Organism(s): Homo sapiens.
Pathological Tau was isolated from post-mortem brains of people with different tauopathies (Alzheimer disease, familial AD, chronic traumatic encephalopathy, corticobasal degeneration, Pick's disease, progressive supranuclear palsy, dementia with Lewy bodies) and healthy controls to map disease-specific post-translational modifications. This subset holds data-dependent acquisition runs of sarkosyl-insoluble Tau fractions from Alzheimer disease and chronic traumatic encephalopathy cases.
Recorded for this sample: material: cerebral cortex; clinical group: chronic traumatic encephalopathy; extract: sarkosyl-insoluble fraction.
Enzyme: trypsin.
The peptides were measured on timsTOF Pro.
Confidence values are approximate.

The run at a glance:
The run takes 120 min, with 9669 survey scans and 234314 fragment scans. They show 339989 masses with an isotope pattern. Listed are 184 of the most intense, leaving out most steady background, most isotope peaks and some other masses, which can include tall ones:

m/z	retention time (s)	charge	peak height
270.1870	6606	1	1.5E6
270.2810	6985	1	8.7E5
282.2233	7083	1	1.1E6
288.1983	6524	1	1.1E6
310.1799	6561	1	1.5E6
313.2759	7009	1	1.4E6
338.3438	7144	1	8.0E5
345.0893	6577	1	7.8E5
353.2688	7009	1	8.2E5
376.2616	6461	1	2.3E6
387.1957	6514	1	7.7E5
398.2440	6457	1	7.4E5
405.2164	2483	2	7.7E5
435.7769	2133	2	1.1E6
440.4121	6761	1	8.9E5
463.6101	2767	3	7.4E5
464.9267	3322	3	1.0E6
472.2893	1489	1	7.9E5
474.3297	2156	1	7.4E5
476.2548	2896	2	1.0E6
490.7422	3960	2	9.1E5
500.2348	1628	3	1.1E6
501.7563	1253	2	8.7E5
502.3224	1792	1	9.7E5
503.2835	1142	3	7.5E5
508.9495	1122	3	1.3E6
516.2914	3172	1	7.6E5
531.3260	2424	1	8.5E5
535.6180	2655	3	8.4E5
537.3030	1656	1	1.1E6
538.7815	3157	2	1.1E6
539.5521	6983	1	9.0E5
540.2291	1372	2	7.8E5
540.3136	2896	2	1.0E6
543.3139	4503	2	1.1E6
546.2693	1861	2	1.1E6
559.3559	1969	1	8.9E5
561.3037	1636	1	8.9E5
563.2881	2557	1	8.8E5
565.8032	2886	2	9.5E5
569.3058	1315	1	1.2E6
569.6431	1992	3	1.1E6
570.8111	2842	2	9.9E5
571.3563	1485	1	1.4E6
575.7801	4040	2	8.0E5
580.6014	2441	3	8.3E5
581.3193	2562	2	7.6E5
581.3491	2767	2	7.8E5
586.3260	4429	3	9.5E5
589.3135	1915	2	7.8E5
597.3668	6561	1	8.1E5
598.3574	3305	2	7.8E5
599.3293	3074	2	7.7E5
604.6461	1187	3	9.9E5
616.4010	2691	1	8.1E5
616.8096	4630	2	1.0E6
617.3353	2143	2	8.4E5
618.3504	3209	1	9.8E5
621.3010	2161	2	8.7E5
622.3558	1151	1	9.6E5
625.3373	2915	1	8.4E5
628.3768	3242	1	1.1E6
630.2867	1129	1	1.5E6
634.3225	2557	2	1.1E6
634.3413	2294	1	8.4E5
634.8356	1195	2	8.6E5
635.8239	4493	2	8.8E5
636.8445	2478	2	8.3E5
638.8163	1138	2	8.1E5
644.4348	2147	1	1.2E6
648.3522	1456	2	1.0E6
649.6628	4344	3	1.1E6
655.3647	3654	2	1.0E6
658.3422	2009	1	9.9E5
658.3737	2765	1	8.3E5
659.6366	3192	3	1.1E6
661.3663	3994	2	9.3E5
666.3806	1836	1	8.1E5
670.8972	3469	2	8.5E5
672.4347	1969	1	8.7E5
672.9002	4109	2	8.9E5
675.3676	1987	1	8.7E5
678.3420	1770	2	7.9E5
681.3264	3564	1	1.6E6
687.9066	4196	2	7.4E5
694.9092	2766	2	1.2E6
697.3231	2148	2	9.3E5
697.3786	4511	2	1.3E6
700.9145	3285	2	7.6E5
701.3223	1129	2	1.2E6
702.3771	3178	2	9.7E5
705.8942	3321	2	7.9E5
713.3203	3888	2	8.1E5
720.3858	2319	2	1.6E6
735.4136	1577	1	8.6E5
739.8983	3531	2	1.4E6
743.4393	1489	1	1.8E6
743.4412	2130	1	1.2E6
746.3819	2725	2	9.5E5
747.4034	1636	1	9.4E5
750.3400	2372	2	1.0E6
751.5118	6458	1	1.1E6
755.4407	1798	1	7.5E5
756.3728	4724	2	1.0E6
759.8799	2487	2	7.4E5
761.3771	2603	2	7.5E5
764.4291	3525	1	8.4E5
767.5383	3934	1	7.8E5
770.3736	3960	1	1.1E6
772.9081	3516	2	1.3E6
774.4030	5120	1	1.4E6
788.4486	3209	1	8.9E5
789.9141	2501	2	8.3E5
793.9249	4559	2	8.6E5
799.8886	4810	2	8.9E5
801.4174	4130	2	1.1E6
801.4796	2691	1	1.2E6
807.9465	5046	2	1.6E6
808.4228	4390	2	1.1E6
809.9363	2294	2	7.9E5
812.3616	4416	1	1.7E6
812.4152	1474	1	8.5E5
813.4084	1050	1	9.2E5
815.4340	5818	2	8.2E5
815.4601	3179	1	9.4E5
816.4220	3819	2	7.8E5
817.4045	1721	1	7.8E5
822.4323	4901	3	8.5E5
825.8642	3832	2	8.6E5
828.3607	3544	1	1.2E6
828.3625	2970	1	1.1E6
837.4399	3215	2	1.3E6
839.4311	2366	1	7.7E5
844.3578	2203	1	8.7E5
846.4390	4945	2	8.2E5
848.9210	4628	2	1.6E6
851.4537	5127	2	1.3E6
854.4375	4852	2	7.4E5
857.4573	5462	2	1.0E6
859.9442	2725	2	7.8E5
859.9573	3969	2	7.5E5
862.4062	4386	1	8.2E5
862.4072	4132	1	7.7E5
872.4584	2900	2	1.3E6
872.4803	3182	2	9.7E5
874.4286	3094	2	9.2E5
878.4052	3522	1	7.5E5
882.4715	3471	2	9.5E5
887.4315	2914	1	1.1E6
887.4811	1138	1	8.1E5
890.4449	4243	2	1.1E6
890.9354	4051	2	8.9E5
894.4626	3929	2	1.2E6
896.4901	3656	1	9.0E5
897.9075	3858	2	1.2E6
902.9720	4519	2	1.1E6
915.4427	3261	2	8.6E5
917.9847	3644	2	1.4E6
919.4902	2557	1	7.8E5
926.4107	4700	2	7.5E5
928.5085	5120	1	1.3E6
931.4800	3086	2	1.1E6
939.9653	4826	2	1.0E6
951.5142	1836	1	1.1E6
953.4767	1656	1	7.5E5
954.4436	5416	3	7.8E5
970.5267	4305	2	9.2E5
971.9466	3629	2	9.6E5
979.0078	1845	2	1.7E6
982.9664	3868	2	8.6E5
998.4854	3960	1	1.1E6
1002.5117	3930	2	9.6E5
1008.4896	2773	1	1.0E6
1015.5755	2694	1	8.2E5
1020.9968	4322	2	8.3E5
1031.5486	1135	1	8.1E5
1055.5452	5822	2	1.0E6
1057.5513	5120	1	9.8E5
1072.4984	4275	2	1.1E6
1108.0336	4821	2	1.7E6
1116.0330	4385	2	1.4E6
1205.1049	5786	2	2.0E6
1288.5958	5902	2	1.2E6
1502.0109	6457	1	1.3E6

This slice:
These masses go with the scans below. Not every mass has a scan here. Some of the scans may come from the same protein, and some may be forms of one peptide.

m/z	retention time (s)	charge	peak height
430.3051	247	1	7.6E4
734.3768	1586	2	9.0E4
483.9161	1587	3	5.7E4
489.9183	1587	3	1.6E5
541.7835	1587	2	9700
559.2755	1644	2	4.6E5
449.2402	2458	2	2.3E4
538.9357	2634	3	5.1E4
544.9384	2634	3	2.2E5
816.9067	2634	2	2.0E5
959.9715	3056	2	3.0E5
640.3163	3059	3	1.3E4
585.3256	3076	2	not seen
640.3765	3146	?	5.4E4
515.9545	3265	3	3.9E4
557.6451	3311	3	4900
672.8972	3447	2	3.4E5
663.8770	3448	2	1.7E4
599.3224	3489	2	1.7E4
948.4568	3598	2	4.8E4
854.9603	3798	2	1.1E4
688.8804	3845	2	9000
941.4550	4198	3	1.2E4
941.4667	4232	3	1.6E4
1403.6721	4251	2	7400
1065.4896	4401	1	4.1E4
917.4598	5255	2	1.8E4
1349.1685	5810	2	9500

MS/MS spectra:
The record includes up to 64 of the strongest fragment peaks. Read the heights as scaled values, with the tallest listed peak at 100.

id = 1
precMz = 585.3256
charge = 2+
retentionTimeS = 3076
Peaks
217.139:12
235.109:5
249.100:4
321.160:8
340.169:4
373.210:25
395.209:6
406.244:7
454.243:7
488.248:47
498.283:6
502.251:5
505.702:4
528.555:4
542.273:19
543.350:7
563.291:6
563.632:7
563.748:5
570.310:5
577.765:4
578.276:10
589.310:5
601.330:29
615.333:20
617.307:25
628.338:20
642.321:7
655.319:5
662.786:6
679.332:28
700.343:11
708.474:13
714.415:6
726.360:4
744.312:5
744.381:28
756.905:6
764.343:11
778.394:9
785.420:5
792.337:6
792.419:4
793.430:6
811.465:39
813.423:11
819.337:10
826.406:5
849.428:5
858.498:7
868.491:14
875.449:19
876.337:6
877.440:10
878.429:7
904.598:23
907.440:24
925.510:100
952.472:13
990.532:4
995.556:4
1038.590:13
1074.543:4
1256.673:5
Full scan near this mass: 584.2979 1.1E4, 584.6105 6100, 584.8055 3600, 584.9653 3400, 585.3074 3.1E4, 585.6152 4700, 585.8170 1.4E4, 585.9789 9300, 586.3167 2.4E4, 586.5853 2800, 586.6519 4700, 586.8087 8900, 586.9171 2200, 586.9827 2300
Rank 1: MIGGPILPSER, high, 99%
From: Alpha-aminoadipic semialdehyde dehydrogenase (ALDH7A1, P49419)
Ions assigned: 488.248 = y4 | 601.330 = y5 | 714.415 = y6 | 811.465 = y7 | 406.244 = y7 2+ | 868.491 = y8 | 925.510 = y9 | 1038.590 = y10 | 217.139 = a2
Probable second peptide in the scan: DFYELEPEK (2+), giving 373.210 = y3 | 502.251 = y4 | 615.333 = y5 | 744.381 = y6 | 907.440 = y7

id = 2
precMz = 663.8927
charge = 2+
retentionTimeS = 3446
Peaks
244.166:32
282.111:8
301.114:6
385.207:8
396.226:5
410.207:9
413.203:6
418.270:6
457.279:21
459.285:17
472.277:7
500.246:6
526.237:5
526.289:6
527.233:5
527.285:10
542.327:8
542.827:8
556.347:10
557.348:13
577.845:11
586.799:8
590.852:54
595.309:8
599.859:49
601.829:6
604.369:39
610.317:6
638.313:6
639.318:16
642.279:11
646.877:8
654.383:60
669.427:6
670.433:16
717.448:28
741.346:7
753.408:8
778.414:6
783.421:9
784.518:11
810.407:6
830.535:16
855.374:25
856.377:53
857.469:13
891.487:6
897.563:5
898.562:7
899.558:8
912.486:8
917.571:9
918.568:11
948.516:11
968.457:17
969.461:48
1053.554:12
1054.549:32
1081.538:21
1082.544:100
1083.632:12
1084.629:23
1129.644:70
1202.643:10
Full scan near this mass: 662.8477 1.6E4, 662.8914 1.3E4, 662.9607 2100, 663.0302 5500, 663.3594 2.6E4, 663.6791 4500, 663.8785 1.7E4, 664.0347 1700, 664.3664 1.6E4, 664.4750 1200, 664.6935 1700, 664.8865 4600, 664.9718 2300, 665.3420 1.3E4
Rank 1: GAPT(-18.01)TSLISVAVTK, very low, 20%; alternatively GAPTT(-18.01)SLISVAVTK, very low, 20%
From: Alpha-aminoadipic semialdehyde dehydrogenase (ALDH7A1, P49419), if the peptide is right
Ions assigned (first sequence): 418.270 = y4 | 604.369 = y6 | 717.448 = y7 | 830.535 = y8 | 917.571 = y9 | 459.285 = y9 2+ | 599.859 = y12 2+ | 410.207 = b5 | 610.317 = b7 | 899.558 = y9-H2O | 1083.632 = y11-H2O | 1084.629 = y11-NH3 | 542.327 = y11-H2O 2+ | 590.852 = y12-H2O 2+ | 891.487 = b10-H2O | 385.207 = int T(-18.01)TSL | 542.827 = y11-H2O 2+ 13C

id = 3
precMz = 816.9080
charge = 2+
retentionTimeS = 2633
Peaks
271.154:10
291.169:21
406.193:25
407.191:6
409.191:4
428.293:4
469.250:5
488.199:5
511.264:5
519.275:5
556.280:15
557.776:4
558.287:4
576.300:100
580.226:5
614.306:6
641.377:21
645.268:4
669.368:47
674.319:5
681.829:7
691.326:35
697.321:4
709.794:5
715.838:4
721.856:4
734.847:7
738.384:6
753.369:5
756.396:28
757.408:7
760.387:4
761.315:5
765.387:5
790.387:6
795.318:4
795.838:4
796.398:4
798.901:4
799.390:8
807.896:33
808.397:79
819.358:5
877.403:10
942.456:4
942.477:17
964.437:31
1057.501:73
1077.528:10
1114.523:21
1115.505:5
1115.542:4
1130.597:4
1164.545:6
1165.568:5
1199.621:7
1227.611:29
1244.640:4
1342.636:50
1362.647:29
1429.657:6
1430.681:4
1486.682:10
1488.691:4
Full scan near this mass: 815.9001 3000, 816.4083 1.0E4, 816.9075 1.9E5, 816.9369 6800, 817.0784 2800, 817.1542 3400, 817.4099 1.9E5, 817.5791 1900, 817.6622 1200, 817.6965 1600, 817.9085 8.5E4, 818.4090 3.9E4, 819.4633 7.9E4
Rank 1: NRPTSISWDGLDSGK, high, 99%
From: Phosphatidylethanolamine-binding protein 1 (PEBP1, P30086)
Ions assigned: 291.169 = y3 | 406.193 = y4 | 519.275 = y5 | 576.300 = y6 | 691.326 = y7 | 877.403 = y8 | 964.437 = y9 | 1077.528 = y10 | 1164.545 = y11 | 1362.647 = y13 | 681.829 = y13 2+ | 271.154 = b2 | 469.250 = b4 | 556.280 = b5 | 669.368 = b6 | 756.396 = b7 | 942.477 = b8 | 1057.501 = b9 | 1114.523 = b10 | 557.776 = b10 2+ | 1227.611 = b11 | 614.306 = b11 2+ | 1342.636 = b12 | 1429.657 = b13 | 1486.682 = b14 | 558.287 = y6-H2O | 738.384 = b7-H2O | 734.847 = b14-H2O 2+ | 1199.621 = a11 | 807.896 = parent-H2O 2+ | 808.397 = parent-NH3 2+

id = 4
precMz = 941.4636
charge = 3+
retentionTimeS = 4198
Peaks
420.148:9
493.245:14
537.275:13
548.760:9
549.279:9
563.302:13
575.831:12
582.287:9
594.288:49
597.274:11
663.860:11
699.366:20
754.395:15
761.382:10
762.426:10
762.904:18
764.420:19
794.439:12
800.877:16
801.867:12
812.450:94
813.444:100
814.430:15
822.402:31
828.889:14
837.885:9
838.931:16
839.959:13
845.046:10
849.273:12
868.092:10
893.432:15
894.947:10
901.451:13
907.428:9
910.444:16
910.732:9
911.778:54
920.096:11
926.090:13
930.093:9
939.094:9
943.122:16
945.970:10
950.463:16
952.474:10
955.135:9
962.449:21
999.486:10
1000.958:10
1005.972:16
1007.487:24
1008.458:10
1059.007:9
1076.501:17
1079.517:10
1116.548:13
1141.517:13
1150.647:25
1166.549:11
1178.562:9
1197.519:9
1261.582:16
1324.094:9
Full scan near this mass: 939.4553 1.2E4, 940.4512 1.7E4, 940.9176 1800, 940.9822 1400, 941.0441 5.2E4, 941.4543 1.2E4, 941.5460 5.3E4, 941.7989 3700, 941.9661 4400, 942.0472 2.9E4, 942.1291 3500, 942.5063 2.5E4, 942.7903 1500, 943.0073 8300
Rank 1: unknown

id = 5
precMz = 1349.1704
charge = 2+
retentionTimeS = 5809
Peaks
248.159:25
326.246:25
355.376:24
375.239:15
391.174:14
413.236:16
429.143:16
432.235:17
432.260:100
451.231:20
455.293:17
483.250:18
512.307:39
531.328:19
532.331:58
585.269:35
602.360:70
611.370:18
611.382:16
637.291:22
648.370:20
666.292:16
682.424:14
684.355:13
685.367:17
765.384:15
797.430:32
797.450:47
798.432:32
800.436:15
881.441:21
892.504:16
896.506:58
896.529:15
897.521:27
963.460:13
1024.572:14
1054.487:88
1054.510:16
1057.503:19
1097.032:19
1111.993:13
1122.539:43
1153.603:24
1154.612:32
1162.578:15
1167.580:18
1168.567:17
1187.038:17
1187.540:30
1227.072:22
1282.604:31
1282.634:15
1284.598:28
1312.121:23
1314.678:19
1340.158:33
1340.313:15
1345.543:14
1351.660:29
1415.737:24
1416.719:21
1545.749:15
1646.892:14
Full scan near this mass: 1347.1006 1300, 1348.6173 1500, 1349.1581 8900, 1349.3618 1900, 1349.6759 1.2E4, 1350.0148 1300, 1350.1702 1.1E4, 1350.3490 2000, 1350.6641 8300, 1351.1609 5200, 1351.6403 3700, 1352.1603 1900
Rank 1: ILVEGVGEVQEYVDIC(+71.04)DYAVGLSR, high, 99%
From: Alpha-aminoadipic semialdehyde dehydrogenase (ALDH7A1, P49419)
Ions assigned: 375.239 = y3 | 432.260 = y4 | 531.328 = y5 | 602.360 = y6 | 1054.510 = y9 | 1167.580 = y10 | 1282.604 = y11 | 326.246 = b3 | 455.293 = b4 | 512.307 = b5 | 611.382 = b6 | 797.450 = b8 | 896.506 = b9 | 1024.572 = b10 | 1153.603 = b11 | 1415.737 = b13 | 1227.072 = y22-H2O 2+ | 1340.158 = parent-H2O 2+ | 1154.612 = b11 13C

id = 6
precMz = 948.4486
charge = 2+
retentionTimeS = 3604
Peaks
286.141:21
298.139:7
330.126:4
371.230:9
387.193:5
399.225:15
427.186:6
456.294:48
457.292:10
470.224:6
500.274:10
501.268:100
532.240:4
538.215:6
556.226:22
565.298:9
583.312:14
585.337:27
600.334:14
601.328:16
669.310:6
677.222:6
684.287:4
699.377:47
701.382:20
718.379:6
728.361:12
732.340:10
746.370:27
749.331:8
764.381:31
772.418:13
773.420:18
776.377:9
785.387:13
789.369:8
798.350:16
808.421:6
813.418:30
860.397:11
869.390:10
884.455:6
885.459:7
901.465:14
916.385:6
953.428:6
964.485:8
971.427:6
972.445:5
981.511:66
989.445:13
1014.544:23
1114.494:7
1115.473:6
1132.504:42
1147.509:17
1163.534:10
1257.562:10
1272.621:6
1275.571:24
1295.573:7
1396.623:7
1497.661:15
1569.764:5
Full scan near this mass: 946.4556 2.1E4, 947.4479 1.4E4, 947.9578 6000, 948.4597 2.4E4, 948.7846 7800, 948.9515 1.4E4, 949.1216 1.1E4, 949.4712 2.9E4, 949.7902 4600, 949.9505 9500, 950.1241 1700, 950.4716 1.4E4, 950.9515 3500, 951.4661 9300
Rank 1: GEVITTYC(+47.98)PANNEPIAR, fairly high, 90%
From: Alpha-aminoadipic semialdehyde dehydrogenase (ALDH7A1, P49419)
Ions assigned: 456.294 = y4 | 585.337 = y5 | 699.377 = y6 | 813.418 = y7 | 884.455 = y8 | 981.511 = y9 | 1132.504 = y10 | 1295.573 = y11 | 1396.623 = y12 | 1497.661 = y13 | 749.331 = y13 2+ | 286.141 = b3 | 399.225 = b4 | 500.274 = b5 | 601.328 = b6 | 764.381 = b7 | 964.485 = y9-NH3 | 1114.494 = y10-H2O | 1115.473 = y10-NH3 | 583.312 = b6-H2O | 746.370 = b7-H2O | 371.230 = a4

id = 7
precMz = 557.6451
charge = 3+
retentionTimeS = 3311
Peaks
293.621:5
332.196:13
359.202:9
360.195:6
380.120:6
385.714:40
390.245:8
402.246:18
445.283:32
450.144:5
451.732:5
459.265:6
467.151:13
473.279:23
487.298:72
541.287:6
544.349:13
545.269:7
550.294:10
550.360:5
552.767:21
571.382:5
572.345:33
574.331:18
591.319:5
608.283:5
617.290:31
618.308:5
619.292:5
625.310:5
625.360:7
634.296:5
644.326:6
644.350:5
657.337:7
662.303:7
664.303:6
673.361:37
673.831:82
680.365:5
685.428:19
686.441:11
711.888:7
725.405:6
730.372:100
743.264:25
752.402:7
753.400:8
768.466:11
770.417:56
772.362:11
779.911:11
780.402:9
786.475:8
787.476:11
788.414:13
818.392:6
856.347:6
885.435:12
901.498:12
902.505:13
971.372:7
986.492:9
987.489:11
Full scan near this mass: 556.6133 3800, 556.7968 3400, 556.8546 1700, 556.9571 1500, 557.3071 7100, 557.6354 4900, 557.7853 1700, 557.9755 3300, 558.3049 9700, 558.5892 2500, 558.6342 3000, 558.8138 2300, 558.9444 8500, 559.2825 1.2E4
Rank 1: LYT(-18.01)LVLTDPDAPSRK, medium, 75%
From: Phosphatidylethanolamine-binding protein 1 (PEBP1, P30086), if the peptide is right
Ions assigned: 390.245 = y3 | 487.298 = y4 | 673.361 = y6 | 770.417 = y7 | 385.714 = y7 2+ | 885.435 = y8 | 986.492 = y9 | 550.294 = y10 2+ | 360.195 = b3 | 473.279 = b4 | 572.345 = b5 | 685.428 = b6 | 786.475 = b7 | 901.498 = b8 | 752.402 = y7-H2O | 753.400 = y7-NH3 | 541.287 = y10-H2O 2+ | 591.319 = y11-NH3 2+ | 768.466 = b7-H2O | 332.196 = a3 | 445.283 = a4 | 544.349 = a5 | 902.505 = b8 13C | 987.489 = y9 13C

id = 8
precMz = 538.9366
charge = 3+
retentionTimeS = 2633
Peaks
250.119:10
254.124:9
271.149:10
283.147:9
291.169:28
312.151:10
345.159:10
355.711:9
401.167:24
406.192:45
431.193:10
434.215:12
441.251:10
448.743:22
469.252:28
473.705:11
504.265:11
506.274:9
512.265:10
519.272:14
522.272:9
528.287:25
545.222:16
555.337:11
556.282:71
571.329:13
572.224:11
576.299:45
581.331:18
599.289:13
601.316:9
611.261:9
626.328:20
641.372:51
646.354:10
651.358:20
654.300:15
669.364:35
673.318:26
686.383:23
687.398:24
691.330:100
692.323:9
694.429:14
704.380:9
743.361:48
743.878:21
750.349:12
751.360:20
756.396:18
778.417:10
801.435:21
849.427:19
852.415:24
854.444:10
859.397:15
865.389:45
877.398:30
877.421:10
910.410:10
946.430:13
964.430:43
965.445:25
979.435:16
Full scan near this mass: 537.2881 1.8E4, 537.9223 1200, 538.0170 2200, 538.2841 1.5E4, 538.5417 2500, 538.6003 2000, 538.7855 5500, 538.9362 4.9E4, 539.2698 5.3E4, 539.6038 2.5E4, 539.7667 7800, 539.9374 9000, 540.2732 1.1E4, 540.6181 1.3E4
Rank 1: NRPTSISWD(-18.01)GLDSGK, low, 50%; alternatively NRPTSIS(-18.01)WDGLDSGK, very low, 25%
From: Phosphatidylethanolamine-binding protein 1 (PEBP1, P30086), if the peptide is right
Ions assigned (first sequence): 291.169 = y3 | 406.192 = y4 | 519.272 = y5 | 576.299 = y6 | 673.318 = y7 | 859.397 = y8 | 946.430 = y9 | 271.149 = b2 | 469.252 = b4 | 556.282 = b5 | 669.364 = b6 | 756.396 = b7 | 254.124 = b2-NH3 | 651.358 = b6-H2O | 654.300 = b12-NH3 2+ | 528.287 = a5 | 641.372 = a6

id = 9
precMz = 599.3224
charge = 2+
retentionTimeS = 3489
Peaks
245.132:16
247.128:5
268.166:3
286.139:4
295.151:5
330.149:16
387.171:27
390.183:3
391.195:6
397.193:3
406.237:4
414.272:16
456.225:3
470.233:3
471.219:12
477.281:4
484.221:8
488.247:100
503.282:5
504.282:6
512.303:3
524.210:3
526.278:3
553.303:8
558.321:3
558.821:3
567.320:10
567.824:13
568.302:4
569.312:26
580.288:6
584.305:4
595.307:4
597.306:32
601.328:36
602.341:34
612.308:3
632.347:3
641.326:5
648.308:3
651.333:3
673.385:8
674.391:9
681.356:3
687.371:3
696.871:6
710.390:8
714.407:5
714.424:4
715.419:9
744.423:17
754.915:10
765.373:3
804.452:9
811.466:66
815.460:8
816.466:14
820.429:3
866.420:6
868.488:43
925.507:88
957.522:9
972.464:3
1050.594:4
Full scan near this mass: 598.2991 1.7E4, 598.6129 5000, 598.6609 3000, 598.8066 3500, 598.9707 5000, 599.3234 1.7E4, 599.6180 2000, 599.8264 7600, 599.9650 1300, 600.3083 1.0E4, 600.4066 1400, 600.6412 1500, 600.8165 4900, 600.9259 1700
Against scan 1, the neutral mass is about 27.99 Da heavier. Shared peaks include that scan's y4, y5, y6, y7, y7 2+, y8 and y9.
Rank 1: (+27.99)-MIGGPILPSER, fairly high, 90%
From: Alpha-aminoadipic semialdehyde dehydrogenase (ALDH7A1, P49419)
Ions assigned: 391.195 = y3 | 488.247 = y4 | 601.328 = y5 | 714.407 = y6 | 811.466 = y7 | 406.237 = y7 2+ | 868.488 = y8 | 925.507 = y9 | 330.149 = b3 | 387.171 = b4 | 484.221 = b5 | 597.306 = b6 | 710.390 = b7 | 470.233 = y4-H2O | 471.219 = y4-NH3 | 584.305 = y5-NH3 | 245.132 = a2 | 456.225 = a5 | 569.312 = a6 | 268.166 = int GPI

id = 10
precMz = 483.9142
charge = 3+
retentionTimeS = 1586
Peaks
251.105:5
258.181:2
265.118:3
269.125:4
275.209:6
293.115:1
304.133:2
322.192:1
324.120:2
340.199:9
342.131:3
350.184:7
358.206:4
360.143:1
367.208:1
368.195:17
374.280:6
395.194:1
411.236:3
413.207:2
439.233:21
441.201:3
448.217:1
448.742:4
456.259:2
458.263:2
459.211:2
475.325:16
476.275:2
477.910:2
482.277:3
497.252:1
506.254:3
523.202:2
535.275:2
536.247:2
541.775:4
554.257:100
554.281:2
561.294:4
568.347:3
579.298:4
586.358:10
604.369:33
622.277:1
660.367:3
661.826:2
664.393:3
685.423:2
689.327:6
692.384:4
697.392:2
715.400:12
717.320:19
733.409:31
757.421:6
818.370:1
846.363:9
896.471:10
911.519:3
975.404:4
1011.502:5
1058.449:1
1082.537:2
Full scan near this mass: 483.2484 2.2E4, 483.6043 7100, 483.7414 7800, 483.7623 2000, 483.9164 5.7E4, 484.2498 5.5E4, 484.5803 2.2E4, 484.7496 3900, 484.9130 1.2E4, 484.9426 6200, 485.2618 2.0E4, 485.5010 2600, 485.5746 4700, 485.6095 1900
Rank 1: QAS(-18.01)VADYEETVKK, fairly high, 85%
From: Alpha-aminoadipic semialdehyde dehydrogenase (ALDH7A1, P49419)
Ions assigned: 275.209 = y2 | 374.280 = y3 | 475.325 = y4 | 604.369 = y5 | 733.409 = y6 | 367.208 = y6 2+ | 896.471 = y7 | 448.742 = y7 2+ | 1011.502 = y8 | 506.254 = y8 2+ | 1082.537 = y9 | 541.775 = y9 2+ | 269.125 = b3 | 368.195 = b4 | 439.233 = b5 | 554.257 = b6 | 717.320 = b7 | 846.363 = b8 | 975.404 = b9 | 258.181 = y2-NH3 | 586.358 = y5-H2O | 715.400 = y6-H2O | 358.206 = y6-H2O 2+ | 497.252 = y8-H2O 2+ | 350.184 = b4-H2O | 536.247 = b6-H2O | 1058.449 = b10-H2O | 340.199 = a4 | 411.236 = a5 | 689.327 = a7 | 818.370 = a8 | 477.910 = parent-H2O 3+ | 265.118 = int YE-CO | 293.115 = int YE | 342.131 = int EET-H2O | 360.143 = int EET | 458.263 = int ETVK | 459.211 = int EETV | 523.202 = int YEET

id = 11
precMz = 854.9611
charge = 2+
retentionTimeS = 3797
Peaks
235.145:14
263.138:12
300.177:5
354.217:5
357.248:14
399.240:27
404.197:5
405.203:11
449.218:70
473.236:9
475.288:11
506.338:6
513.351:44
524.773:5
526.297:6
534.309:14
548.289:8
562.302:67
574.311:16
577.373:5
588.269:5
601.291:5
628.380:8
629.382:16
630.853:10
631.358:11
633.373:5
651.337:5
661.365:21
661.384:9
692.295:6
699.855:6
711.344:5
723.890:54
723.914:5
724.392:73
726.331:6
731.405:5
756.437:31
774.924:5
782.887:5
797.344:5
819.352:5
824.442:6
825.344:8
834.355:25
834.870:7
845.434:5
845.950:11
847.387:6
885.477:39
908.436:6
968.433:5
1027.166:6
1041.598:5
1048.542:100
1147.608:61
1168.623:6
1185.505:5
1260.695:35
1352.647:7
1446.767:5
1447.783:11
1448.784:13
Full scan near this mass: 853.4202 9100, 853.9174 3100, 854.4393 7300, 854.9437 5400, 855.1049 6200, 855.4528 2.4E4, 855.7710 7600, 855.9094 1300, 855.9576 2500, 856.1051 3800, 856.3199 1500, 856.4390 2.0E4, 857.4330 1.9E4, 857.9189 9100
Rank 1: YVWLVYEQDRPLK, high, 99%
From: Phosphatidylethanolamine-binding protein 1 (PEBP1, P30086)
Ions assigned: 357.248 = y3 | 513.351 = y4 | 628.380 = y5 | 756.437 = y6 | 885.477 = y7 | 1048.542 = y8 | 524.773 = y8 2+ | 1147.608 = y9 | 574.311 = y9 2+ | 1260.695 = y10 | 630.853 = y10 2+ | 1446.767 = y11 | 723.890 = y11 2+ | 263.138 = b2 | 449.218 = b3 | 562.302 = b4 | 661.365 = b5 | 824.442 = b6 | 1352.647 = b10 | 235.145 = a2 | 534.309 = a4 | 633.373 = a5 | 845.950 = parent-H2O 2+ | 399.240 = int VWL | 631.358 = y10 2+ 13C | 724.392 = y11 2+ 13C

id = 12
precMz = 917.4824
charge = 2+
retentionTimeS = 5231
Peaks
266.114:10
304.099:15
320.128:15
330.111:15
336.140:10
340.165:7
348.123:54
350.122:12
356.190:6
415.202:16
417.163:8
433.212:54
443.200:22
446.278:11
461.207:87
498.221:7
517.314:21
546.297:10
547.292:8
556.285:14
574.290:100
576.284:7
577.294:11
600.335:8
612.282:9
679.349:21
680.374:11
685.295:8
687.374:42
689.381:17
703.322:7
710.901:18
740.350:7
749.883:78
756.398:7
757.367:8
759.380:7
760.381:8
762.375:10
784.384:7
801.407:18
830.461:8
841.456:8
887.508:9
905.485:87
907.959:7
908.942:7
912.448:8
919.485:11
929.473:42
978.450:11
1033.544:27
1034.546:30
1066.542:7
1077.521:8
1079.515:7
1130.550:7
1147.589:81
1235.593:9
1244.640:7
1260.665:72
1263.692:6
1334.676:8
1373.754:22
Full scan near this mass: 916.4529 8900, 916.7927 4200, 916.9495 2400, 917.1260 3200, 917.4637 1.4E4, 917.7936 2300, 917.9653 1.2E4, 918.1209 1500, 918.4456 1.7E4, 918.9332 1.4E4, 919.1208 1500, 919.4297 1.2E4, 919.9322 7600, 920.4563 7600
Rank 1: (+27.99)-MSTLLINQPQYAWLK, medium, 70%; alternatively MS(+27.99)TLLINQPQYAWLK, very low, 10%
From: Alpha-aminoadipic semialdehyde dehydrogenase (ALDH7A1, P49419), if the peptide is right
Ions assigned (first sequence): 446.278 = y3 | 517.314 = y4 | 680.374 = y5 | 905.485 = y7 | 1033.544 = y8 | 1147.589 = y9 | 1260.665 = y10 | 1373.754 = y11 | 348.123 = b3 | 461.207 = b4 | 574.290 = b5 | 687.374 = b6 | 801.407 = b7 | 929.473 = b8 | 1130.550 = y9-NH3 | 330.111 = b3-H2O | 443.200 = b4-H2O | 556.285 = b5-H2O | 784.384 = b7-NH3 | 912.448 = b8-NH3 | 320.128 = a3 | 433.212 = a4 | 546.297 = a5 | 356.190 = int INQ | 759.380 = int PQYAWL | 1034.546 = y8 13C

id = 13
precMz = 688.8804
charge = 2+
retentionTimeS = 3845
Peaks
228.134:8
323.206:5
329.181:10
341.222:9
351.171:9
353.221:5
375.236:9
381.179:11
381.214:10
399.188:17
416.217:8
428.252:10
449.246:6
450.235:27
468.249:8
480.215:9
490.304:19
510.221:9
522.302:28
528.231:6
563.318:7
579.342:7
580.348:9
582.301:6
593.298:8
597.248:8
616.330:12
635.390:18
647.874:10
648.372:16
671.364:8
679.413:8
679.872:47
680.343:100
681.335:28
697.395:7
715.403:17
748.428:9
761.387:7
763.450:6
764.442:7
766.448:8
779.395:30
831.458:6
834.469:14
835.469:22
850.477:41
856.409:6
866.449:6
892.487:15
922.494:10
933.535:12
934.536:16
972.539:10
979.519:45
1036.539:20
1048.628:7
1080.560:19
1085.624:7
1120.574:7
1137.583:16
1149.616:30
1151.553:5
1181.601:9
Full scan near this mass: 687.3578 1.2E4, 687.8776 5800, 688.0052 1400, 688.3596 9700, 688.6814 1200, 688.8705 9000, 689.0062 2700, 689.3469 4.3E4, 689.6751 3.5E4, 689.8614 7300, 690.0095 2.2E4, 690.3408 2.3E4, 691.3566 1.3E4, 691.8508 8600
Rank 1: QVLGSLVSLEM(+15.99)GK, high, 99%
From: Alpha-aminoadipic semialdehyde dehydrogenase (ALDH7A1, P49419)
Ions assigned: 351.171 = y3 | 480.215 = y4 | 593.298 = y5 | 779.395 = y7 | 892.487 = y8 | 979.519 = y9 | 1036.539 = y10 | 1149.616 = y11 | 228.134 = b2 | 341.222 = b3 | 416.217 = y4-CH4SO | 715.403 = y7-CH4SO | 761.387 = y7-H2O | 972.539 = y10-CH4SO | 1085.624 = y11-CH4SO | 616.330 = y12-NH3 2+ | 323.206 = b3-H2O | 381.214 = b4-NH3 | 468.249 = b5-NH3 | 580.348 = b6-H2O | 679.413 = b7-H2O | 766.448 = b8-H2O | 679.872 = parent-H2O 2+

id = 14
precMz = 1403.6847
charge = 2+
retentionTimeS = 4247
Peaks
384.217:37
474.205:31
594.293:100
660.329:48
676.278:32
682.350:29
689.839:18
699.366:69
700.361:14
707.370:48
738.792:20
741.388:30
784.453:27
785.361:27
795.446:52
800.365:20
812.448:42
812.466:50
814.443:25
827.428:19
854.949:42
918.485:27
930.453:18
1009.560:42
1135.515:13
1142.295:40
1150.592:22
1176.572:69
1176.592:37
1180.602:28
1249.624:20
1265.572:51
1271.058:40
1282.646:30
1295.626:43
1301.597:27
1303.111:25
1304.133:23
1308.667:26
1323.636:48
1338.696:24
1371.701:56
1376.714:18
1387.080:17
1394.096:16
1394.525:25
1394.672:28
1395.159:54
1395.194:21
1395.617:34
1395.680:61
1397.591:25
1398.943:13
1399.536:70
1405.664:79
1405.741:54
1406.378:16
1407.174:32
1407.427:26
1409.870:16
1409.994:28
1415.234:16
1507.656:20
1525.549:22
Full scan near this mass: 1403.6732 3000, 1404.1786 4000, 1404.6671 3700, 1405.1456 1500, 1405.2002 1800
Rank 1: VLEDNKLPGAIC(+71.04)SLTC(+71.04)GGADIGTAM(+15.99)AK, low, 60%
From: Alpha-aminoadipic semialdehyde dehydrogenase (ALDH7A1, P49419), if the peptide is right
Ions assigned: 594.293 = y6 | 707.370 = y7 | 1395.680 = y14 | 699.366 = b6 | 812.448 = b7 | 1265.572 = y13-NH3 | 682.350 = b6-NH3 | 784.453 = a7 | 1371.701 = parent-CH4SO 2+ | 1394.672 = parent-H2O 2+ | 1395.194 = parent-NH3 2+

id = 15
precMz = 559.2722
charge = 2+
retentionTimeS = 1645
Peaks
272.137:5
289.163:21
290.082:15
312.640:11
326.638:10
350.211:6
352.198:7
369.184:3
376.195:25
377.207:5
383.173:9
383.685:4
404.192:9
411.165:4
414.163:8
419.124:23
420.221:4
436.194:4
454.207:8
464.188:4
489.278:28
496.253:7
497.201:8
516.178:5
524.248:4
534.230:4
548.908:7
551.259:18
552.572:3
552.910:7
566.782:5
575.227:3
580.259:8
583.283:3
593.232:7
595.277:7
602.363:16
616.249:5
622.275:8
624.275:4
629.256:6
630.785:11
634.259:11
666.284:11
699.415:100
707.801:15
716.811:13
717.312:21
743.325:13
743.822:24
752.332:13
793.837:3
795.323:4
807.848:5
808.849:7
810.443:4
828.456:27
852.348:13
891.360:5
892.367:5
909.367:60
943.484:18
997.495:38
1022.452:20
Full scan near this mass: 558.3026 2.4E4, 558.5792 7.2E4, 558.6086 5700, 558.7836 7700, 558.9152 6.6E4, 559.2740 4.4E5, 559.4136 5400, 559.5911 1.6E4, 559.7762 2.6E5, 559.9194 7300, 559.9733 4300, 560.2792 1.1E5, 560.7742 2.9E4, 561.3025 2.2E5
Rank 1: C(+71.04)DEPILSNR, high, 99%
From: Phosphatidylethanolamine-binding protein 1 (PEBP1, P30086)
Ions assigned: 289.163 = y2 | 376.195 = y3 | 489.278 = y4 | 602.363 = y5 | 699.415 = y6 | 350.211 = y6 2+ | 828.456 = y7 | 943.484 = y8 | 290.082 = b2 | 419.124 = b3 | 516.178 = b4 | 629.256 = b5 | 272.137 = y2-NH3 | 810.443 = y7-H2O

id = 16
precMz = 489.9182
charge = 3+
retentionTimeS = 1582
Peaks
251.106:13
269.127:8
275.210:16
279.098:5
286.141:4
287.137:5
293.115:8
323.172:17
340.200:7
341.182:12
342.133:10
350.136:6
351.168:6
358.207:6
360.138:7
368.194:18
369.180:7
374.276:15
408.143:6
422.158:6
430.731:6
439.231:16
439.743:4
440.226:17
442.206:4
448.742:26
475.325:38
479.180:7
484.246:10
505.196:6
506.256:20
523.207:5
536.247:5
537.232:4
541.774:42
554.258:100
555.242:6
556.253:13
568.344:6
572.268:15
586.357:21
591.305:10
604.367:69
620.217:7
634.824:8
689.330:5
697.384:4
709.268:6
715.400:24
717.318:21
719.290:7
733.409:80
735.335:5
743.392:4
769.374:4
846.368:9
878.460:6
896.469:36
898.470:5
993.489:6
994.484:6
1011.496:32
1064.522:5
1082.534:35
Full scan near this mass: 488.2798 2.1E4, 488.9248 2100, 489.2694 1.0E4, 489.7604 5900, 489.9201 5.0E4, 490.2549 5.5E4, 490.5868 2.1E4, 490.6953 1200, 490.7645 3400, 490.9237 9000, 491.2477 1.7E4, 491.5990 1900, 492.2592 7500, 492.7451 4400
Relative to scan 10, the neutral mass is about 18.01 Da heavier. The peaks in common include scan 10's y5, y6, y7, y7 2+, y8, y8 2+, y9 and y9 2+. Moved by the same mass: that scan's b3 to 287.137, b6 to 572.268, b7 to 735.335.
Rank 1: QASVADYEETVKK, high, 99%
From: Alpha-aminoadipic semialdehyde dehydrogenase (ALDH7A1, P49419)
Ions assigned: 275.210 = y2 | 374.276 = y3 | 475.325 = y4 | 604.367 = y5 | 733.409 = y6 | 896.469 = y7 | 448.742 = y7 2+ | 1011.496 = y8 | 506.256 = y8 2+ | 1082.534 = y9 | 541.774 = y9 2+ | 591.305 = y10 2+ | 634.824 = y11 2+ | 287.137 = b3 | 572.268 = b6 | 735.335 = b7 | 586.357 = y5-H2O | 715.400 = y6-H2O | 358.207 = y6-H2O 2+ | 878.460 = y7-H2O | 439.743 = y7-H2O 2+ | 440.226 = y7-NH3 2+ | 993.489 = y8-H2O | 994.484 = y8-NH3 | 1064.522 = y9-H2O | 269.127 = b3-H2O | 368.194 = b4-H2O | 369.180 = b4-NH3 | 439.231 = b5-H2O | 554.258 = b6-H2O | 555.242 = b6-NH3 | 717.318 = b7-H2O | 846.368 = b8-H2O | 484.246 = parent-NH3 3+ | 279.098 = int DY | 286.141 = int VAD | 293.115 = int YE | 342.133 = int EET-H2O | 350.136 = int ADY | 360.138 = int EET | 408.143 = int DYE | 422.158 = int YEE | 479.180 = int ADYE | 523.207 = int YEET

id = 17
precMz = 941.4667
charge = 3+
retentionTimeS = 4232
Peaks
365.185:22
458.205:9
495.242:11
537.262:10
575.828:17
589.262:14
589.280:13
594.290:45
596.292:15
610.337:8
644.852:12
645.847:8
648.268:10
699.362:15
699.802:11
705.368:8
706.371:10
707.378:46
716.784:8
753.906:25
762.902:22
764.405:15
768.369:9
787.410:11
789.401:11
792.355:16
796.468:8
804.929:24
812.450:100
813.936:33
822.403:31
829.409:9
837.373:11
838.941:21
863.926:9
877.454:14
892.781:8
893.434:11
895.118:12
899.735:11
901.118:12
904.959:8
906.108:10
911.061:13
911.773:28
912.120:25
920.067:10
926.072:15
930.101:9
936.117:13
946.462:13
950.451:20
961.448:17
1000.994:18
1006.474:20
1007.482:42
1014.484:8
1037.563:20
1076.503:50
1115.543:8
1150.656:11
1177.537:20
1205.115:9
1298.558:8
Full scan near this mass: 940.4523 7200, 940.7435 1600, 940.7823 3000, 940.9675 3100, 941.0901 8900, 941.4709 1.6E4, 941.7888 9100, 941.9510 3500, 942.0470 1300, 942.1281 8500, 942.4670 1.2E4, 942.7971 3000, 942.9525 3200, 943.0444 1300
Rank 1: unidentified

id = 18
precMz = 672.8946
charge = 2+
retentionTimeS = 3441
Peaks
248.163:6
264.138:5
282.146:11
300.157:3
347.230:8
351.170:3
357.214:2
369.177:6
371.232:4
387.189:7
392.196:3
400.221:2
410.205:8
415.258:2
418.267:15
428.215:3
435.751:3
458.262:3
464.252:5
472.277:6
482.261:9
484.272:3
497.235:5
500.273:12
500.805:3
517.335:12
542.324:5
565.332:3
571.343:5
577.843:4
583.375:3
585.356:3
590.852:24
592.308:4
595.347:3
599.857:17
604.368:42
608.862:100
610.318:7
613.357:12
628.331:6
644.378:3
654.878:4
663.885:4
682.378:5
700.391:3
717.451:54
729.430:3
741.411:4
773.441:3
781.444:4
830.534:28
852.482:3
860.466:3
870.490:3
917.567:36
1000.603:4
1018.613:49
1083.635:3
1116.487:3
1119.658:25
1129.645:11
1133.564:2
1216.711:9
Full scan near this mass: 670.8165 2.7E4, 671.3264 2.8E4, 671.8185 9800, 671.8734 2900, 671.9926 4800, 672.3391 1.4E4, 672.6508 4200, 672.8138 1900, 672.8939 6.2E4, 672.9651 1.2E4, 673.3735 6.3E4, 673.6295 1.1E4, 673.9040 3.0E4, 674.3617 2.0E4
Rank 1: GAPTTSLISVAVTK, high, 99%
From: Alpha-aminoadipic semialdehyde dehydrogenase (ALDH7A1, P49419)
Ions assigned: 248.163 = y2 | 347.230 = y3 | 418.267 = y4 | 517.335 = y5 | 604.368 = y6 | 717.451 = y7 | 830.534 = y8 | 917.567 = y9 | 1018.613 = y10 | 1119.658 = y11 | 1216.711 = y12 | 608.862 = y12 2+ | 644.378 = y13 2+ | 428.215 = b5 | 628.331 = b7 | 741.411 = b8 | 1000.603 = y10-H2O | 500.805 = y10-H2O 2+ | 599.857 = y12-H2O 2+ | 410.205 = b5-H2O | 497.235 = b6-H2O | 610.318 = b7-H2O | 400.221 = a5 | 663.885 = parent-H2O 2+ | 282.146 = int PTT-H2O | 300.157 = int PTT | 357.214 = int SVAV | 371.232 = int ISVA | 387.189 = int PTTS | 415.258 = int TSLI | 500.273 = int PTTSL | 613.357 = int PTTSLI

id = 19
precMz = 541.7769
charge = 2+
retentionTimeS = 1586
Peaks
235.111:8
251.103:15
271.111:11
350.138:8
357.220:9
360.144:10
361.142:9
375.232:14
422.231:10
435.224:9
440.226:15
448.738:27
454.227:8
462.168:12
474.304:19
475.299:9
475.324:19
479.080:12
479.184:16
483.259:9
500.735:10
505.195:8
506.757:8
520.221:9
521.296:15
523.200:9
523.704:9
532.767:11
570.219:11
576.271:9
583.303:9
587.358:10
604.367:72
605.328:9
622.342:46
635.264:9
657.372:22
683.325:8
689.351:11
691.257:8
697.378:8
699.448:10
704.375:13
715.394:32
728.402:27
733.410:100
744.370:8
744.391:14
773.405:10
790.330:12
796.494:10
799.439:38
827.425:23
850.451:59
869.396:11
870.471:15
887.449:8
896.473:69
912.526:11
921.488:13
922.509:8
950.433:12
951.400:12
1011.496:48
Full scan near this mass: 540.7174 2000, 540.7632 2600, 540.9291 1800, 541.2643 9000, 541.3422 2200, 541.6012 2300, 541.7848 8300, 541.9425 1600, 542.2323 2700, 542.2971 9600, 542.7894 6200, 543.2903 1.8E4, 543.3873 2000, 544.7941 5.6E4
Against scan 16, this peptide measures about 385.19 Da lighter. The two peak together, so the shorter may have broken off the longer in the ion source. Shared peaks include scan 16's y4, y5, y6, y7, y7 2+ and y8. Moved by the same mass: scan 16's b7 to 350.138 (b3 here).
Rank 1: ADYEETVKK, high, 99%
From: Alpha-aminoadipic semialdehyde dehydrogenase (ALDH7A1, P49419)
Ions assigned: 475.324 = y4 | 604.367 = y5 | 733.410 = y6 | 896.473 = y7 | 448.738 = y7 2+ | 1011.496 = y8 | 350.138 = b3 | 479.184 = b4 | 715.394 = y6-H2O | 440.226 = y7-NH3 2+ | 691.257 = b6-H2O | 790.330 = b7-H2O | 532.767 = parent-H2O 2+

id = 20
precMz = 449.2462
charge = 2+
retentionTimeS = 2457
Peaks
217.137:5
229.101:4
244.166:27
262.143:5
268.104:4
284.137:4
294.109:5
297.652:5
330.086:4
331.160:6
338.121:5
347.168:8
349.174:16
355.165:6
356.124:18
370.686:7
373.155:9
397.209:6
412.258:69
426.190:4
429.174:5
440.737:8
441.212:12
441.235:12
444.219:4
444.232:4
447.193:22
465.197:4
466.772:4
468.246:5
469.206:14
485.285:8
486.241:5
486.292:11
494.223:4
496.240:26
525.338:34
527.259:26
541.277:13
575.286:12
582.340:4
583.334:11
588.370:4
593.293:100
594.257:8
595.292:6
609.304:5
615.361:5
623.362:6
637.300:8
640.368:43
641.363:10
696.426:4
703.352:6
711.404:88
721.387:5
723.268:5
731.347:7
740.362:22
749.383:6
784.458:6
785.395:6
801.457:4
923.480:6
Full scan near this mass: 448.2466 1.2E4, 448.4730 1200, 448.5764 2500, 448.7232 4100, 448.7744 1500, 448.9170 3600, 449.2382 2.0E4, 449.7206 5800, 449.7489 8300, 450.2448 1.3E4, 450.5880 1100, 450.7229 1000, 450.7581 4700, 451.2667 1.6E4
Rank 1: WADIPAPK, high, 99%
From: Alpha-aminoadipic semialdehyde dehydrogenase (ALDH7A1, P49419)
Ions assigned: 244.166 = y2 | 412.258 = y4 | 525.338 = y5 | 640.368 = y6 | 711.404 = y7 | 373.155 = b3 | 486.241 = b4 | 440.737 = parent-NH3 2+ | 397.209 = int ADIP

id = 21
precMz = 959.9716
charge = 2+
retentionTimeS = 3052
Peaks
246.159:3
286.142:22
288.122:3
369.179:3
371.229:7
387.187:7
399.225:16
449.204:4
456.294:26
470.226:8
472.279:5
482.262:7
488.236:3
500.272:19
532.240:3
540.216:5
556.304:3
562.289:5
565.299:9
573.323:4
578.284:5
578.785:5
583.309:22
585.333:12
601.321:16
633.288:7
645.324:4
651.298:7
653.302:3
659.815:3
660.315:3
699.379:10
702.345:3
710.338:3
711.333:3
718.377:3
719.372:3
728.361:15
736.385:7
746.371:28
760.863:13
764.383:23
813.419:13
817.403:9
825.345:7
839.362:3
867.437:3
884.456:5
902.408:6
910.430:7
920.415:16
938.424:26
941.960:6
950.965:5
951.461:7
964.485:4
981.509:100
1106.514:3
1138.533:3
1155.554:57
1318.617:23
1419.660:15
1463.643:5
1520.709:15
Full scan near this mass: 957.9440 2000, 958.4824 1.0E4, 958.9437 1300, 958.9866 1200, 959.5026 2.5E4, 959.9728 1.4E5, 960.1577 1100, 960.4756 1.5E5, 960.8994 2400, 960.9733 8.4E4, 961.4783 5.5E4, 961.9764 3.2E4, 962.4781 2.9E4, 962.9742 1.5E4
Relative to scan 6, the neutral mass is about 23.05 Da heavier. Recurring here: scan 6's b6, b7, y4, y5, y6, y7, y8 and y9. Shifted by that mass, divided by the ion's charge: scan 6's y10 to 1155.554, y11 to 1318.617, y12 to 1419.660, y13 to 1520.709, y13 2+ to 760.863.
Rank 1: GEVITTYC(+71.04)PANNEPIAR, high, 99%
From: Alpha-aminoadipic semialdehyde dehydrogenase (ALDH7A1, P49419)
Ions assigned: 246.159 = y2 | 456.294 = y4 | 585.333 = y5 | 699.379 = y6 | 813.419 = y7 | 884.456 = y8 | 981.509 = y9 | 1155.554 = y10 | 578.284 = y10 2+ | 1318.617 = y11 | 659.815 = y11 2+ | 1419.660 = y12 | 710.338 = y12 2+ | 1520.709 = y13 | 760.863 = y13 2+ | 817.403 = y14 2+ | 286.142 = b3 | 399.225 = b4 | 500.272 = b5 | 601.321 = b6 | 764.383 = b7 | 938.424 = b8 | 1106.514 = b10 | 1463.643 = b13 | 867.437 = y8-NH3 | 964.485 = y9-NH3 | 1138.533 = y10-NH3 | 651.298 = y11-NH3 2+ | 482.262 = b5-H2O | 583.309 = b6-H2O | 746.371 = b7-H2O | 920.415 = b8-H2O | 371.229 = a4 | 472.279 = a5 | 573.323 = a6 | 736.385 = a7 | 910.430 = a8 | 950.965 = parent-H2O 2+ | 951.461 = parent-NH3 2+ | 540.216 = int TTYC(+71.04) | 578.785 = y10 2+ 13C | 660.315 = y11 2+ 13C

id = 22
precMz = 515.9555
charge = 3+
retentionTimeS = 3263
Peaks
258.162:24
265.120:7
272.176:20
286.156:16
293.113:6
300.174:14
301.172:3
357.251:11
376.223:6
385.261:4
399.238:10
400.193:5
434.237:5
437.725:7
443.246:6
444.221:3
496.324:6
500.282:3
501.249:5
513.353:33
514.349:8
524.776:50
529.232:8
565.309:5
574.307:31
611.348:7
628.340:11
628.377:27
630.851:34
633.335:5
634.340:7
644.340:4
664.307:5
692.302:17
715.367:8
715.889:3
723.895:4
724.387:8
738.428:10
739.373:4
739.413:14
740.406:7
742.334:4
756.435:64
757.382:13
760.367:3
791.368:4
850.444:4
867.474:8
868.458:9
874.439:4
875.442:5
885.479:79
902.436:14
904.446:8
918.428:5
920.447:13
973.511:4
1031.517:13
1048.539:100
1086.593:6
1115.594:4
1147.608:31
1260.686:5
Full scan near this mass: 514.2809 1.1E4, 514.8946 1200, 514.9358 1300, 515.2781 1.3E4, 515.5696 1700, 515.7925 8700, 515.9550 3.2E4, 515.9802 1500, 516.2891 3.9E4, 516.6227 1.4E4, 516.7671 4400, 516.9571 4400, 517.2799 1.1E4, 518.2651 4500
Against scan 11, this peptide measures about 163.06 Da lighter. Recurring here: scan 11's y7, y8, y8 2+, y9, y9 2+, y10, y10 2+ and y11 2+. Moved by the same mass: that scan's b3 to 286.156 (b2 here), b4 to 399.238 (b3 here).
Rank 1: VWLVYEQDRPLK, high, 99%
From: Phosphatidylethanolamine-binding protein 1 (PEBP1, P30086)
Ions assigned: 357.251 = y3 | 513.353 = y4 | 628.377 = y5 | 756.435 = y6 | 885.479 = y7 | 443.246 = y7 2+ | 1048.539 = y8 | 524.776 = y8 2+ | 1147.608 = y9 | 574.307 = y9 2+ | 1260.686 = y10 | 630.851 = y10 2+ | 723.895 = y11 2+ | 286.156 = b2 | 399.238 = b3 | 496.324 = y4-NH3 | 611.348 = y5-NH3 | 738.428 = y6-H2O | 739.413 = y6-NH3 | 867.474 = y7-H2O | 868.458 = y7-NH3 | 434.237 = y7-H2O 2+ | 1031.517 = y8-NH3 | 565.309 = y9-H2O 2+ | 715.367 = y11-NH3 2+ | 258.162 = a2 | 265.120 = int YE-CO | 293.113 = int YE | 376.223 = int LVY | 400.193 = int QDR

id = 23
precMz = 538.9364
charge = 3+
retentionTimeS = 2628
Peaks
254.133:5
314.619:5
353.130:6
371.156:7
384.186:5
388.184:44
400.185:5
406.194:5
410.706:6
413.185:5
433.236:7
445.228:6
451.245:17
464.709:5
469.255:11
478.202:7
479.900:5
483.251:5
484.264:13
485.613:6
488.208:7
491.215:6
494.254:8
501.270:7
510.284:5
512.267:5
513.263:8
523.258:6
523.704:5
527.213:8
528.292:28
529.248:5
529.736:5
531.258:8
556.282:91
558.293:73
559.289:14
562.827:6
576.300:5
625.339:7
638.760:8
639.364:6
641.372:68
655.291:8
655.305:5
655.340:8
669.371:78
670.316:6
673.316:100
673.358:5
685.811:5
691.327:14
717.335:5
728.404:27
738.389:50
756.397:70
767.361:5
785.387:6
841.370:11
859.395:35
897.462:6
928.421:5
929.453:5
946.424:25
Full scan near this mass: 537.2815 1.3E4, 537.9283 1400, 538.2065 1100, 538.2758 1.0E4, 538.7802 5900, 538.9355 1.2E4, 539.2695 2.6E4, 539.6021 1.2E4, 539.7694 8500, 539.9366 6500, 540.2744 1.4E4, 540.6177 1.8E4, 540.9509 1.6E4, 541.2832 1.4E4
Rank 1: unassigned

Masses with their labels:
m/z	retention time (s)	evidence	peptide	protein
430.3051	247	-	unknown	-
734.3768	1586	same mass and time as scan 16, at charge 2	QASVADYEETVKK	ALDH7A1
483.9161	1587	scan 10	QAS(-18.01)VADYEETVKK	ALDH7A1
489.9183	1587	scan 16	QASVADYEETVKK	ALDH7A1
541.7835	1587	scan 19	ADYEETVKK	ALDH7A1
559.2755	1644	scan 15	C(+71.04)DEPILSNR	PEBP1
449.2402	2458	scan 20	WADIPAPK	ALDH7A1
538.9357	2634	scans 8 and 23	NRPTSISWD(-18.01)GLDSGK (only a guess)	PEBP1, if the peptide is right
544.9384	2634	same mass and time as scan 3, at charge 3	NRPTSISWDGLDSGK	PEBP1
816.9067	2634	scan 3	NRPTSISWDGLDSGK	PEBP1
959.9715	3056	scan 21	GEVITTYC(+71.04)PANNEPIAR	ALDH7A1
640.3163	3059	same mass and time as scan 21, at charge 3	GEVITTYC(+71.04)PANNEPIAR	ALDH7A1
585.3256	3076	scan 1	MIGGPILPSER	ALDH7A1
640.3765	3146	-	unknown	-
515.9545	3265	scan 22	VWLVYEQDRPLK	PEBP1
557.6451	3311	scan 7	LYT(-18.01)LVLTDPDAPSRK (uncertain)	PEBP1, if the peptide is right
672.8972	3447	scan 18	GAPTTSLISVAVTK	ALDH7A1
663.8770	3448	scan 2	GAPT(-18.01)TSLISVAVTK (only a guess)	ALDH7A1, if the peptide is right
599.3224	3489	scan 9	(+27.99)-MIGGPILPSER	ALDH7A1
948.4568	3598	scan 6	GEVITTYC(+47.98)PANNEPIAR	ALDH7A1
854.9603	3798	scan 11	YVWLVYEQDRPLK	PEBP1
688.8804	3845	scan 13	QVLGSLVSLEM(+15.99)GK	ALDH7A1
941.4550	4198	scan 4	unknown	-
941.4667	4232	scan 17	unknown	-
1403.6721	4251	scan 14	VLEDNKLPGAIC(+71.04)SLTC(+71.04)GGADIGTAM(+15.99)AK (uncertain)	ALDH7A1, if the peptide is right
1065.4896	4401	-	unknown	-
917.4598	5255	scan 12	(+27.99)-MSTLLINQPQYAWLK (uncertain)	ALDH7A1, if the peptide is right
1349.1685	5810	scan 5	ILVEGVGEVQEYVDIC(+71.04)DYAVGLSR	ALDH7A1

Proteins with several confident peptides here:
- Scans 1, 5, 6, 9, 10, 13, 16, 18, 19, 20 and 21: 8 peptides of Alpha-aminoadipic semialdehyde dehydrogenase (ALDH7A1, P49419). These scans cover residues 63-79, 82-94, 102-109, 126-173 and 219-232 of its 539 residues. Scans 2, 12 and 14 may belong here too.
- Scans 3, 11, 15 and 22: 4 peptides of Phosphatidylethanolamine-binding protein 1 (PEBP1, P30086). These scans cover residues 48-62 and 120-141 of its 187 residues. Scans 7 and 8 may belong here too.